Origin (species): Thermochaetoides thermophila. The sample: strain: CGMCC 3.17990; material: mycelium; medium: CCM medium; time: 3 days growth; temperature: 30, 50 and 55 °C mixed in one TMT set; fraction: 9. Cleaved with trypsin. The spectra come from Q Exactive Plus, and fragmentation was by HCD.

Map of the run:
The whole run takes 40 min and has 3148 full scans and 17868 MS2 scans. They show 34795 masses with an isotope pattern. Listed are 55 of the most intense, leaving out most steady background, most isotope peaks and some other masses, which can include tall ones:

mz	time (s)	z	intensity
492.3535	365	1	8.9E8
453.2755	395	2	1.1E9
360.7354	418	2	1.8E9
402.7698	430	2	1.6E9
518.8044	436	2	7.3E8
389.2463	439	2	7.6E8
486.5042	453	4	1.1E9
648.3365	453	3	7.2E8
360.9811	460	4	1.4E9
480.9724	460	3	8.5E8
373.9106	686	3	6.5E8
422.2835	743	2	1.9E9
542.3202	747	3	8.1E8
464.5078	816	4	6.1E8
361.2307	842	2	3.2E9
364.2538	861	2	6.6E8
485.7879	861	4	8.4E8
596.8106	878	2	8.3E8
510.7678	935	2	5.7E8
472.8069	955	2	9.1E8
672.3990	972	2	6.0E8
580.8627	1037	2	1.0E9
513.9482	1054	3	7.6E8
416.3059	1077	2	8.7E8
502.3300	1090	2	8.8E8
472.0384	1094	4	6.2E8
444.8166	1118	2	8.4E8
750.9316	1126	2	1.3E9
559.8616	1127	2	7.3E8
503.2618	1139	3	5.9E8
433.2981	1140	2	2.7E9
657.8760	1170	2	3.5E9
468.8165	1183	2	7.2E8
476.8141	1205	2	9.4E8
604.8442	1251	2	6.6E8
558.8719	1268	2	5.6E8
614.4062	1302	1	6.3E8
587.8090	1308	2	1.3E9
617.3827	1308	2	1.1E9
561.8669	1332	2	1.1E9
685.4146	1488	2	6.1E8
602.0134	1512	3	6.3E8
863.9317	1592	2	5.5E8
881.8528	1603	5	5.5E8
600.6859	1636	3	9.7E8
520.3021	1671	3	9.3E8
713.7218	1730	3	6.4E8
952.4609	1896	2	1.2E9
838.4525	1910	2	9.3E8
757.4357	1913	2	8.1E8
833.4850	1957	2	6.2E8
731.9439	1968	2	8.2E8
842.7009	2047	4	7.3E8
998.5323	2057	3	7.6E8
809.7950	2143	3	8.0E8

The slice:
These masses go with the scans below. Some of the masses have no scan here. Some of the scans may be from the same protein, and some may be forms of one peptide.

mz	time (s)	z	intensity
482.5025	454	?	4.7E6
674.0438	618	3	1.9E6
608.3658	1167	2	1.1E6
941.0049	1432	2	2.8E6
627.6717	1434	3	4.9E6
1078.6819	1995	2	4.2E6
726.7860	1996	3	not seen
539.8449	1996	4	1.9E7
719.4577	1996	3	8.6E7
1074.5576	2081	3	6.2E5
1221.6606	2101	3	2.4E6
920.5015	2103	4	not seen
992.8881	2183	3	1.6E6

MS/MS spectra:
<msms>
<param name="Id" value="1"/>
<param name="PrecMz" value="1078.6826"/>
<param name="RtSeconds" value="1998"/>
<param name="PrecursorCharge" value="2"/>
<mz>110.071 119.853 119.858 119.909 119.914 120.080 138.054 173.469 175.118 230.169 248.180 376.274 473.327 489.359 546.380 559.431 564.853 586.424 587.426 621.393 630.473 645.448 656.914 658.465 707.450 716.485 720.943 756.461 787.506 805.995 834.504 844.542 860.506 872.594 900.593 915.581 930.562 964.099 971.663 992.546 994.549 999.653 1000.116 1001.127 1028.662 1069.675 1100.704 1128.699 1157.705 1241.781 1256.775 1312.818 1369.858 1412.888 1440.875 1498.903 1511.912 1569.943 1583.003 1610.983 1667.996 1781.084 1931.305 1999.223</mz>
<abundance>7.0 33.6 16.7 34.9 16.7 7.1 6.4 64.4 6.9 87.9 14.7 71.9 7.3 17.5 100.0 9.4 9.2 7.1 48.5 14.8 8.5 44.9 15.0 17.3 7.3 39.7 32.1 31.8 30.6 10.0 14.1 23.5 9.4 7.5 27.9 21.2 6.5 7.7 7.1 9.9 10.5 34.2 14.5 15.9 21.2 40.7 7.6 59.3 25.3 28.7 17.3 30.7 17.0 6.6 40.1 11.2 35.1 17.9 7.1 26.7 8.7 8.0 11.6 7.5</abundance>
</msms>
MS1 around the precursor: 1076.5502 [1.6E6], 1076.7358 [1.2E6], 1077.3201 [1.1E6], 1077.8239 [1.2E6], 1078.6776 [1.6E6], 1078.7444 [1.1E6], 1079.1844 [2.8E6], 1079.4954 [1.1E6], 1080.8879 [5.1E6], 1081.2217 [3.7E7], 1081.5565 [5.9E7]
Peaks accounted for: 376.274 y1; 489.359 y2; 546.380 y3; 645.448 y4; 716.485 y5; 844.542 y6; 915.581 y7; 1028.662 y8; 1157.705 y9; 1256.775 y10; 1369.858 y11; 1498.903 y12; 1569.943 y13; 587.426 b1; 658.465 b2; 787.506 b3; 900.593 b4; 999.653 b5; 1128.699 b6; 1241.781 b7; 621.393 b7++; 1312.818 b8; 656.914 b8++; 1440.875 b9; 720.943 b9++; 1511.912 b10; 756.461 b10++; 1610.983 b11; 805.995 b11++; 1667.996 b12; 834.504 b12++; 1781.084 b13; 559.431 a1; 630.473 a2; 872.594 a4; 971.663 a5; 1100.704 a6; 1412.888 a9; 1069.675 precursor-H2O++; 230.169 cleaved tag
Possible identities:
1. [TMT6plex]-K[TMT6plex]AELVELAQAVGLK[TMT6plex]	almost certain, 99%

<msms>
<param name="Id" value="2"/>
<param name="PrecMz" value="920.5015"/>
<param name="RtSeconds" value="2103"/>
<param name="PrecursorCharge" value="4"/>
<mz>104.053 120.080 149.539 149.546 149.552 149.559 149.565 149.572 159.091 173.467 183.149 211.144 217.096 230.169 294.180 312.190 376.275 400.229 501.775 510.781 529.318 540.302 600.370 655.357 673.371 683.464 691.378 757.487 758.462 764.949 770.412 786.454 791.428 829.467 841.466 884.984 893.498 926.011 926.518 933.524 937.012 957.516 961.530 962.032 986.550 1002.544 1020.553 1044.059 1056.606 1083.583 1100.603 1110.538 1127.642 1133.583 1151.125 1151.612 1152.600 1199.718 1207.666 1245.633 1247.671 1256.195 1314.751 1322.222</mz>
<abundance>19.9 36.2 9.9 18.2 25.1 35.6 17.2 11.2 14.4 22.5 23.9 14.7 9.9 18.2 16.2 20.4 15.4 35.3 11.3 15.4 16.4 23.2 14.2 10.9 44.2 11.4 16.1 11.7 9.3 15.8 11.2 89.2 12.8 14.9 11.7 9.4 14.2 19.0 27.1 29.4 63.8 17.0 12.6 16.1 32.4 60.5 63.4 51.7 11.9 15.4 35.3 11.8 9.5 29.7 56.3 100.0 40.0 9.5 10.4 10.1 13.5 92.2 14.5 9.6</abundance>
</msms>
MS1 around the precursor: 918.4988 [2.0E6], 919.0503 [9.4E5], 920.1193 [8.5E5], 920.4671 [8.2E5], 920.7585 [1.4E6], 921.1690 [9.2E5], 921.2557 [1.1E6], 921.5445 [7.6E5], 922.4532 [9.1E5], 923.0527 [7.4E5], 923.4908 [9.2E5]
Peaks accounted for: 400.229 y4; 757.487 y5; 1199.718 y9; 600.370 y9++; 1314.751 y10; 764.949 y12++; 829.467 y13++; 893.498 y14++; 937.012 y15++; 986.550 y16++; 1044.059 y17++; 1100.603 y18++; 1151.125 y19++; 1207.666 y20++; 1256.195 y21++; 1002.544 y25+++; 529.318 b3; 673.371 b5; 786.454 b6; 933.524 b7; 1020.553 b8; 884.984 y14-NH3++; 1247.671 y21-NH3++; 655.357 b5-H2O; 758.462 a6; 183.149 internal PI-CO; 211.144 internal PI; 294.180 internal PIT-H2O; 312.190 internal PIT; 540.302 internal PITLD; 104.053 immonium M; 120.080 immonium F; 230.169 cleaved tag
Possible identities:
1. [TMT6plex]-LADGSLFSM[Oxidation]PITLDVSQETIDELSIK[TMT6plex]PGAR selected as M+1	highly likely, 95%

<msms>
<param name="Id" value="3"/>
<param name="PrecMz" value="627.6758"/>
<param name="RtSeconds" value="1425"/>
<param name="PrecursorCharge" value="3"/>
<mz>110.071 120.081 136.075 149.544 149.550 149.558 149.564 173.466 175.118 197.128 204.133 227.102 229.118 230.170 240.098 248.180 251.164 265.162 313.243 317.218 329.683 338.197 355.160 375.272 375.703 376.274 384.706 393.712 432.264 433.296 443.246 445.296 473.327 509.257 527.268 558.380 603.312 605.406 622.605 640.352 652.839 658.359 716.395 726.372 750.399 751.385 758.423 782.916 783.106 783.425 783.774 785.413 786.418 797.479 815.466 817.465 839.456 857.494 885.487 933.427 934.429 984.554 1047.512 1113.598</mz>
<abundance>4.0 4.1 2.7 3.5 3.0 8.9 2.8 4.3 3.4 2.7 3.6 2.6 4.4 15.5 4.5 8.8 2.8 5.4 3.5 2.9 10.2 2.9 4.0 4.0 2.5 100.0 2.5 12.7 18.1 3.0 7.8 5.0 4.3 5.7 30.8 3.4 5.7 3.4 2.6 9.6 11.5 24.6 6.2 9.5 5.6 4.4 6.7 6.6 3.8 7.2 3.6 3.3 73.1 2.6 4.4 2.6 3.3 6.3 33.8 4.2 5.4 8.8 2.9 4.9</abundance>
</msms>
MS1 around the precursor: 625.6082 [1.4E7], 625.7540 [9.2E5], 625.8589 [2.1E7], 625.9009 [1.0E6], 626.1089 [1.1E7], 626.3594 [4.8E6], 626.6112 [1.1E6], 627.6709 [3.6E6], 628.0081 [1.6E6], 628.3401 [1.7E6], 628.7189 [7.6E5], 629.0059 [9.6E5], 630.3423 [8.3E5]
Peaks accounted for: 376.274 y1; 527.268 y2; 640.352 y3; 384.706 y4++; 432.264 b2; 658.359 b4; 786.418 b5; 885.487 b6; 984.554 b7; 1113.598 b8; 509.257 y2-H2O; 750.399 y4-H2O; 751.385 y4-NH3; 758.423 a5; 857.494 a6; 227.102 internal PE; 229.118 internal VE; 355.160 internal PEQ; 230.170 cleaved tag
Possible identities:
1. [TMT6plex]-TTPEQVVEQIC[Trioxidation]K[TMT6plex]	highly likely, 90%

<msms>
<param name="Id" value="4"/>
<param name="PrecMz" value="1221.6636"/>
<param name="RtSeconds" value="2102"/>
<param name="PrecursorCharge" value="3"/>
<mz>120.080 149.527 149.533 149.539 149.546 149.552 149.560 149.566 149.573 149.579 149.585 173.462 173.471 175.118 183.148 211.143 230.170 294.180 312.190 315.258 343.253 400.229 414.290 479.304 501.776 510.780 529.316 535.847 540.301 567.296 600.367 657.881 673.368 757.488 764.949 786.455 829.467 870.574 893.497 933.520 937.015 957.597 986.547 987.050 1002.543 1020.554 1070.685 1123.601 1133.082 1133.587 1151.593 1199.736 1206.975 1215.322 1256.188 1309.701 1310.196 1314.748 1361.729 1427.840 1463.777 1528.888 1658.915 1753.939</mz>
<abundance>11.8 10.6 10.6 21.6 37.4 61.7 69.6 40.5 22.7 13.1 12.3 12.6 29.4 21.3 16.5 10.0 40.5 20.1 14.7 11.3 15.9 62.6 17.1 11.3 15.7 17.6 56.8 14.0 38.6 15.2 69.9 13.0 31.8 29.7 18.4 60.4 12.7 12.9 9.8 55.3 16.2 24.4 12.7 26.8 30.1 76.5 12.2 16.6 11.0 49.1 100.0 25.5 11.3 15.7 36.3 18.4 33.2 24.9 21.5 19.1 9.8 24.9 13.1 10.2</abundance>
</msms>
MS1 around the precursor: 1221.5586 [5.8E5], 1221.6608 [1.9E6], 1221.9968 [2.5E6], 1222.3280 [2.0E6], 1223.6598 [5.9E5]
Peaks accounted for: 175.118 y1; 400.229 y4; 757.488 y5; 870.574 y6; 957.597 y7; 479.304 y7++; 1070.685 y8; 535.847 y8++; 1199.736 y9; 600.367 y9++; 1314.748 y10; 657.881 y10++; 1427.840 y11; 1528.888 y12; 764.949 y12++; 829.467 y13++; 893.497 y14++; 937.015 y15++; 986.547 y16++; 1256.188 y21++; 343.253 b1; 414.290 b2; 529.316 b3; 673.368 b5; 786.455 b6; 933.520 b7; 1020.554 b8; 1151.593 b9; 1361.729 b11; 1002.543 b8-H2O; 1133.587 b9-H2O; 315.258 a1; 1123.601 a9; 1215.322 precursor-H2O+++; 183.148 internal PI-CO; 211.143 internal PI; 294.180 internal PIT-H2O; 312.190 internal PIT; 540.301 internal PITLD; 120.080 immonium F; 230.170 cleaved tag; 987.050 y16++ iso1
Possible identities:
1. [TMT6plex]-LADGSLFSMPITLDVSQETIDELSIK[TMT6plex]PGAR selected as M+1	almost certain, 99%

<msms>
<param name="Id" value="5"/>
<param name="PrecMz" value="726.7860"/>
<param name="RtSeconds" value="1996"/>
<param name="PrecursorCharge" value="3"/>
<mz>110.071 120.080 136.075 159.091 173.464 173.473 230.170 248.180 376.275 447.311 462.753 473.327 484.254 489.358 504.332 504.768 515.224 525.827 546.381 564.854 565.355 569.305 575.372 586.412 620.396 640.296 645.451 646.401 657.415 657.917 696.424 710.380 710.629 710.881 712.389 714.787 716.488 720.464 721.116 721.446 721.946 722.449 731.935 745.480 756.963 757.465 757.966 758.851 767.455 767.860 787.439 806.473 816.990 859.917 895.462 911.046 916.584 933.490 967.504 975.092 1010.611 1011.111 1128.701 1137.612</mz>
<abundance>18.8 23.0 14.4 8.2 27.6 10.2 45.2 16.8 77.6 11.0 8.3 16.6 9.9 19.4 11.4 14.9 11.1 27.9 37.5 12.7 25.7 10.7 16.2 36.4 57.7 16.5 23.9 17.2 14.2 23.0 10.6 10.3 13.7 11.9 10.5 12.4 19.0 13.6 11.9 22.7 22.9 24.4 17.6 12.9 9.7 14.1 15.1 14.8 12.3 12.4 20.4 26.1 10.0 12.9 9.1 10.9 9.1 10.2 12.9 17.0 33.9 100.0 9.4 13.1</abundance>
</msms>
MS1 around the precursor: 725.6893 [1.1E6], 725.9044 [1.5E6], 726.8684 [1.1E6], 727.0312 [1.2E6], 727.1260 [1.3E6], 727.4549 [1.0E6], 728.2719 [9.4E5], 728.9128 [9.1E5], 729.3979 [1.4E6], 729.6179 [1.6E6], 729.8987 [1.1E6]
Peaks accounted for: no assignments
Possible identities: unknown

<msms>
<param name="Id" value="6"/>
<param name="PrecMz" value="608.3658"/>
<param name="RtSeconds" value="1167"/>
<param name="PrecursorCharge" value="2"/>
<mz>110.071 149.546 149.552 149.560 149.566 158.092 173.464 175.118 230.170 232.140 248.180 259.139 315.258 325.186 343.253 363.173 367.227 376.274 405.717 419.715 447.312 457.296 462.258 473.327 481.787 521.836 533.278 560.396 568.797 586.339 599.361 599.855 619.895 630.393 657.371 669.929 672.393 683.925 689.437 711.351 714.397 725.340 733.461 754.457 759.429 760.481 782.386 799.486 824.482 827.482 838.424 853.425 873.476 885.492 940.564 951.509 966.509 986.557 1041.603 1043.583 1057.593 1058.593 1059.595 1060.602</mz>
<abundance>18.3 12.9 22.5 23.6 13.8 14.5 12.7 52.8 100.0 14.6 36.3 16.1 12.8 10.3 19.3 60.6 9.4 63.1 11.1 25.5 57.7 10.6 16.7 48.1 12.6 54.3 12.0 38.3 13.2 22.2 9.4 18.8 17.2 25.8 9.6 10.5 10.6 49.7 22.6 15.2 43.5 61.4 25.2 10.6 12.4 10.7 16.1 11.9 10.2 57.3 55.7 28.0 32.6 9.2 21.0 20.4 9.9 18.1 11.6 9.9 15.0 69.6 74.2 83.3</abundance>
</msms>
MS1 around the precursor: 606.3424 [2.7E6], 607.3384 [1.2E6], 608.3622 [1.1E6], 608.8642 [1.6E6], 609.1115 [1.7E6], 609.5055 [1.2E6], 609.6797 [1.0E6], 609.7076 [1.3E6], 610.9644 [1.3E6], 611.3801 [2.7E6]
Peaks accounted for: 175.118 y1; 630.393 y6; 759.429 y7; 873.476 y8; 343.253 b1; 457.296 b2; 586.339 b3; 657.371 b4; 714.397 b5; 827.482 b6; 940.564 b7; 1041.603 b8; 158.092 y1-NH3; 259.139 y2-NH3; 315.258 a1; 799.486 a6; 599.361 precursor-H2O++; 599.855 precursor-NH3++; 230.170 cleaved tag
Possible identities:
1. [TMT6plex]-LNEAGLITR	almost certain, 99%

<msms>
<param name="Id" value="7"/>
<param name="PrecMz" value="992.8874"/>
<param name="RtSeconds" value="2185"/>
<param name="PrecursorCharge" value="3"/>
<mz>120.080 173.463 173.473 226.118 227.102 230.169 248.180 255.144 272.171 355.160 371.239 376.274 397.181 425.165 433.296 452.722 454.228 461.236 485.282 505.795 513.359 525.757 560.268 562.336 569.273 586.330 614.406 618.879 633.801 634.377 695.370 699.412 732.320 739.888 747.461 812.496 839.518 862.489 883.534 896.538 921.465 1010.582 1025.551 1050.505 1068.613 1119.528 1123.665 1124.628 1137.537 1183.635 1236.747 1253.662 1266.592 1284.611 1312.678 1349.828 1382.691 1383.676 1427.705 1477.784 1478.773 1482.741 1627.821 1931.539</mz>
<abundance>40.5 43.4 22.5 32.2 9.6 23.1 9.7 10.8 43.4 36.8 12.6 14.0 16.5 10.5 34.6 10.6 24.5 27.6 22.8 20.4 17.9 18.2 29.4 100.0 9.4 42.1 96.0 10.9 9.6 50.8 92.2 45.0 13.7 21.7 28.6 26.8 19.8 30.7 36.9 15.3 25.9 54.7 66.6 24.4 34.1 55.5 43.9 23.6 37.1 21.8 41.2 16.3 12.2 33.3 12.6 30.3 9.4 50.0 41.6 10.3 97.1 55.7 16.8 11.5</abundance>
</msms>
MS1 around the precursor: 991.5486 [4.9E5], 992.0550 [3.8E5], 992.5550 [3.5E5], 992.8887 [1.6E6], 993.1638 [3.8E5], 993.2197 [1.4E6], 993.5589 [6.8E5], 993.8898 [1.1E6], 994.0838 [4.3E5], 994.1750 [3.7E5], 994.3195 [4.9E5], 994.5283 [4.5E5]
Peaks accounted for: 272.171 y2; 371.239 y3; 485.282 y4; 586.330 y5; 699.412 y6; 812.496 y7; 883.534 y8; 1068.613 y10; 1183.635 y11; 1312.678 y12; 1427.705 y13; 1627.821 y15; 513.359 b3; 614.406 b4; 839.518 b6; 896.538 b7; 1010.582 b8; 1123.665 b9; 1236.747 b10; 1349.828 b11; 255.144 y2-NH3; 397.181 internal PQGN; 230.169 cleaved tag
Possible identities:
1. [TMT6plex]-IGLTPQGNLLLSIDEDGQAILTNVPR	almost certain, 99%

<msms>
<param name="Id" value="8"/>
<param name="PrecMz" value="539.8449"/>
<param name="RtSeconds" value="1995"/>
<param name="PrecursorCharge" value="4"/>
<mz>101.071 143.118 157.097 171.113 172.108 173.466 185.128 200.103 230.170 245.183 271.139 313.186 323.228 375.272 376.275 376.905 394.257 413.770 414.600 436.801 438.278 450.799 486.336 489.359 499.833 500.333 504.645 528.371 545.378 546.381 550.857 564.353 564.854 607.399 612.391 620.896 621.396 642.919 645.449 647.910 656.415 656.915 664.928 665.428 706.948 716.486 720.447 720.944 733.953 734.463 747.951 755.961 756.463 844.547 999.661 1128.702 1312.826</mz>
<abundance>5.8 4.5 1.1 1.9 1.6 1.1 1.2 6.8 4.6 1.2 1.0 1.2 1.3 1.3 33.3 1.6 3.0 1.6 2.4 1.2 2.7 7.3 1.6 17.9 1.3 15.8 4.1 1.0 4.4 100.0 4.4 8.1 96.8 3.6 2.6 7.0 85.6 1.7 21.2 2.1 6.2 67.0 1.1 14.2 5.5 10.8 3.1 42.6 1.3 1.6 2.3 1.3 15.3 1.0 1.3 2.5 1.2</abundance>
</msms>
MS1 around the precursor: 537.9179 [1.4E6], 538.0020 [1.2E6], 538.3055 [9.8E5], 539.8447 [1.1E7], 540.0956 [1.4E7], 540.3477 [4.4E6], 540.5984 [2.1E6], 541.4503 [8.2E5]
Same neutral mass as scan 1, in a different charge state and at about the same time. Recurring here: scan 1's b9++, b10++, y1, y2, y3, y4, y5 and y6.
Peaks accounted for: 376.275 y1; 489.359 y2; 245.183 y2++; 546.381 y3; 645.449 y4; 323.228 y4++; 716.486 y5; 844.547 y6; 394.257 b3++; 450.799 b4++; 999.661 b5; 500.333 b5++; 1128.702 b6; 564.854 b6++; 621.396 b7++; 1312.826 b8; 656.915 b8++; 720.944 b9++; 756.463 b10++; 528.371 y3-H2O; 612.391 b7-H2O++; 647.910 b8-H2O++; 747.951 b10-NH3++; 143.118 internal AV-CO; 157.097 internal VG; 171.113 internal AV; 172.108 internal AQ-CO; 185.128 internal LA; 200.103 internal AQ; 271.139 internal AQA; 313.186 internal LAQ; 101.071 immonium Q; 230.170 cleaved tag
Possible identities:
1. [TMT6plex]-K[TMT6plex]AELVELAQAVGLK[TMT6plex]	almost certain, 99%

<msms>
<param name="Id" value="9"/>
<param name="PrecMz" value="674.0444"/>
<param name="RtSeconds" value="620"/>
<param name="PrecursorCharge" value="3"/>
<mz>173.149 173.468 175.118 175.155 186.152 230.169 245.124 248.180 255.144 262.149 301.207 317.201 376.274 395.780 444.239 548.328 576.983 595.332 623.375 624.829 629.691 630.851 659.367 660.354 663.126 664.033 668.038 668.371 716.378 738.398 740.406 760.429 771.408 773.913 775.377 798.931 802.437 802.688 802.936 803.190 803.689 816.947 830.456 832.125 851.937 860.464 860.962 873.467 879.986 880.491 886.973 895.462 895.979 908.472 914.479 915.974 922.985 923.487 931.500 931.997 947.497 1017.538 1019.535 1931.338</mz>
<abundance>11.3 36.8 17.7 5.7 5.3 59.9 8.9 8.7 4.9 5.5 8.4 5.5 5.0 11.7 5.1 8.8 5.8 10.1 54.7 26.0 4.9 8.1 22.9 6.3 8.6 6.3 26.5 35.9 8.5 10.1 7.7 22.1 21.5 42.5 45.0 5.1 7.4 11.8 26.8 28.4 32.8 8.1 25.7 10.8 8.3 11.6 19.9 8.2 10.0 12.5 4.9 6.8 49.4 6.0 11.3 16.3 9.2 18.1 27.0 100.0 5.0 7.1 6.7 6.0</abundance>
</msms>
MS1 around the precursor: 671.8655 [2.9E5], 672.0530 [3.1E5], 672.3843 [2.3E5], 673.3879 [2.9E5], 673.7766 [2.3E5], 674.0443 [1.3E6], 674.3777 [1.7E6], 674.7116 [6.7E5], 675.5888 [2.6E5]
Peaks accounted for: no assignments
Possible identities: no reliable match

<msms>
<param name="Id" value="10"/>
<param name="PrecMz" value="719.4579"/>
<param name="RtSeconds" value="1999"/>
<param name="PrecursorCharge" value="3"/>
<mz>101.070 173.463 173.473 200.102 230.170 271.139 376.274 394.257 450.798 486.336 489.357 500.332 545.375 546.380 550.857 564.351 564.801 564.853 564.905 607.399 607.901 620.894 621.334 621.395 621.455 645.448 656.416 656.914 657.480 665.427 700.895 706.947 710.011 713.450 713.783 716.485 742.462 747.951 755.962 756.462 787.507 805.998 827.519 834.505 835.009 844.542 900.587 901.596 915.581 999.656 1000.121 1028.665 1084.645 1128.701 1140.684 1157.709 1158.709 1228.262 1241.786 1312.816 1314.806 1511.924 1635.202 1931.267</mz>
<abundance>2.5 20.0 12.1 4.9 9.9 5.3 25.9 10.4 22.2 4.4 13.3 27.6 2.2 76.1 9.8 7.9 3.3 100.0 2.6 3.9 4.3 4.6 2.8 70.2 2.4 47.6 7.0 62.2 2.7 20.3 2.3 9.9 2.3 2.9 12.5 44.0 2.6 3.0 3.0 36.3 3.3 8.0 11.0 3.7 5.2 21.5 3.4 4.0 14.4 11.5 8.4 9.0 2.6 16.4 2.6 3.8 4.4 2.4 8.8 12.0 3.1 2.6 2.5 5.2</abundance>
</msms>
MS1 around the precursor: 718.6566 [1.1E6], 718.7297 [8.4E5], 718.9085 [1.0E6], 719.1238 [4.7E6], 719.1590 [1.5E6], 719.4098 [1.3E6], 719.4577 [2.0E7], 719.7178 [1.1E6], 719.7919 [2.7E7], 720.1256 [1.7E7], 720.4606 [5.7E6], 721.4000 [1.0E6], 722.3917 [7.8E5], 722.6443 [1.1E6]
Same neutral mass as scan 1, at another charge and at about the same time. Recurring here: scan 1's y2, y3, y4, y5, y6, y7, y8 and y9.
Peaks accounted for: 376.274 y1; 489.357 y2; 546.380 y3; 645.448 y4; 716.485 y5; 844.542 y6; 915.581 y7; 1028.665 y8; 1157.709 y9; 787.507 b3; 394.257 b3++; 900.587 b4; 450.798 b4++; 999.656 b5; 500.332 b5++; 1128.701 b6; 564.853 b6++; 1241.786 b7; 621.395 b7++; 1312.816 b8; 656.914 b8++; 1511.924 b10; 756.462 b10++; 805.998 b11++; 834.505 b12++; 827.519 y6-NH3; 1140.684 y9-NH3; 747.951 b10-NH3++; 713.450 precursor-H2O+++; 713.783 precursor-NH3+++; 200.102 internal AQ; 271.139 internal AQA; 101.070 immonium Q; 230.170 cleaved tag; 835.009 b12++ iso1; 1158.709 y9 iso1
Possible identities:
1. [TMT6plex]-K[TMT6plex]AELVELAQAVGLK[TMT6plex]	almost certain, 99%

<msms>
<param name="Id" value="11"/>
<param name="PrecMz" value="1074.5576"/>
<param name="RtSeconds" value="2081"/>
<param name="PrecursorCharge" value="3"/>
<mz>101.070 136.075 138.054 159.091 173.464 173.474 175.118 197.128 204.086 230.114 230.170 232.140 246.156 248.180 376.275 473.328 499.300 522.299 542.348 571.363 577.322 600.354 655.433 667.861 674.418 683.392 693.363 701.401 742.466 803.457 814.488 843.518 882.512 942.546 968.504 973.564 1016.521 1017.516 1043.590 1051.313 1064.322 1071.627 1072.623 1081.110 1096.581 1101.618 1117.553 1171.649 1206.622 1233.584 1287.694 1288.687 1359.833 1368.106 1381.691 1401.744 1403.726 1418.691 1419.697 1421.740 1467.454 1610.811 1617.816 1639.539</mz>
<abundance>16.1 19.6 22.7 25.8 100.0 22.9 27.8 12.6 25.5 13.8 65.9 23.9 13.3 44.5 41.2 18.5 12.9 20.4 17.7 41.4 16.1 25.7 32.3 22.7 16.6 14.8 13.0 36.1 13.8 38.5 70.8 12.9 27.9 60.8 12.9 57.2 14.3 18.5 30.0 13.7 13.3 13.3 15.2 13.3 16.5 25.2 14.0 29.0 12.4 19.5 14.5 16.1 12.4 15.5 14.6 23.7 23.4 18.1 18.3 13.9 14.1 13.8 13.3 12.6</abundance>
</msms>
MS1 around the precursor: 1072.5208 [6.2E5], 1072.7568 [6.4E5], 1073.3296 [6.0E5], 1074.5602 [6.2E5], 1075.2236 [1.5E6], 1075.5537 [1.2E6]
Peaks accounted for: 175.118 y1; 232.140 y2; 1016.521 y10; 1418.691 y14; 542.348 b3; 655.433 b4; 742.466 b5; 843.518 b6; 1071.627 b8; 101.070 immonium Q; 159.091 immonium W; 230.170 cleaved tag; 1072.623 b8 iso1; 1419.697 y14 iso1
Possible identities:
1. [TMT6plex]-QIAISTLDGQLTFWSVSEAQQVSGVDGR	highly likely, 85%
Another precursor seems to contribute: [TMT6plex]-QIETLQTQYSIASENWQGIETTLLAR [z=3] - 246.156 y2; 600.354 b3; 674.418 y6; 701.401 b4; 803.457 y7; 814.488 b5; 942.546 b6; 973.564 y9; 1043.590 b7; 1171.649 b8; 1401.744 y12; 1421.740 b10; 1617.816 y14

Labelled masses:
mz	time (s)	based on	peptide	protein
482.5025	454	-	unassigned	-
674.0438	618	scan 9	unassigned	-
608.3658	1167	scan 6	[TMT6plex]-LNEAGLITR	Periodic tryptophan protein 2-like protein (G0SF93)
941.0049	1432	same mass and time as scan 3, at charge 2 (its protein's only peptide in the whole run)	[TMT6plex]-TTPEQVVEQIC[Trioxidation]K[TMT6plex]	40S ribosomal protein S13-like protein (G0RZM9) (rests on one peptide)
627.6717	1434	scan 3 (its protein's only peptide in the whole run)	[TMT6plex]-TTPEQVVEQIC[Trioxidation]K[TMT6plex]	40S ribosomal protein S13-like protein (G0RZM9) (rests on one peptide)
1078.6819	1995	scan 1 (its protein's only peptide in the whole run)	[TMT6plex]-K[TMT6plex]AELVELAQAVGLK[TMT6plex]	Uncharacterized protein (G0SE39) (rests on one peptide)
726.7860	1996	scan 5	unassigned	-
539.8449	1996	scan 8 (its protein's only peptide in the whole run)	[TMT6plex]-K[TMT6plex]AELVELAQAVGLK[TMT6plex]	Uncharacterized protein (G0SE39) (rests on one peptide)
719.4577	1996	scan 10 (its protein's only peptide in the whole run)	[TMT6plex]-K[TMT6plex]AELVELAQAVGLK[TMT6plex]	Uncharacterized protein (G0SE39) (rests on one peptide)
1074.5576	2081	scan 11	[TMT6plex]-QIAISTLDGQLTFWSVSEAQQVSGVDGR	Periodic tryptophan protein 2-like protein (G0SF93)
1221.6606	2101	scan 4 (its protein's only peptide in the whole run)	[TMT6plex]-LADGSLFSMPITLDVSQETIDELSIK[TMT6plex]PGAR selected as M+1	MET3 (rests on one peptide)
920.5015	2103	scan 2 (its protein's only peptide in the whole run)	[TMT6plex]-LADGSLFSM[Oxidation]PITLDVSQETIDELSIK[TMT6plex]PGAR selected as M+1	MET3 (rests on one peptide)
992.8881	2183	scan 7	[TMT6plex]-IGLTPQGNLLLSIDEDGQAILTNVPR	Periodic tryptophan protein 2-like protein (G0SF93)

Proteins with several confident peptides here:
- Scans 6, 7 and 11: 3 peptides of Periodic tryptophan protein 2-like protein (CTHT_0061240, G0SF93, Chaetomium thermophilum). These scans cover residues 61-86, 524-551 and 740-748 of its 904 residues.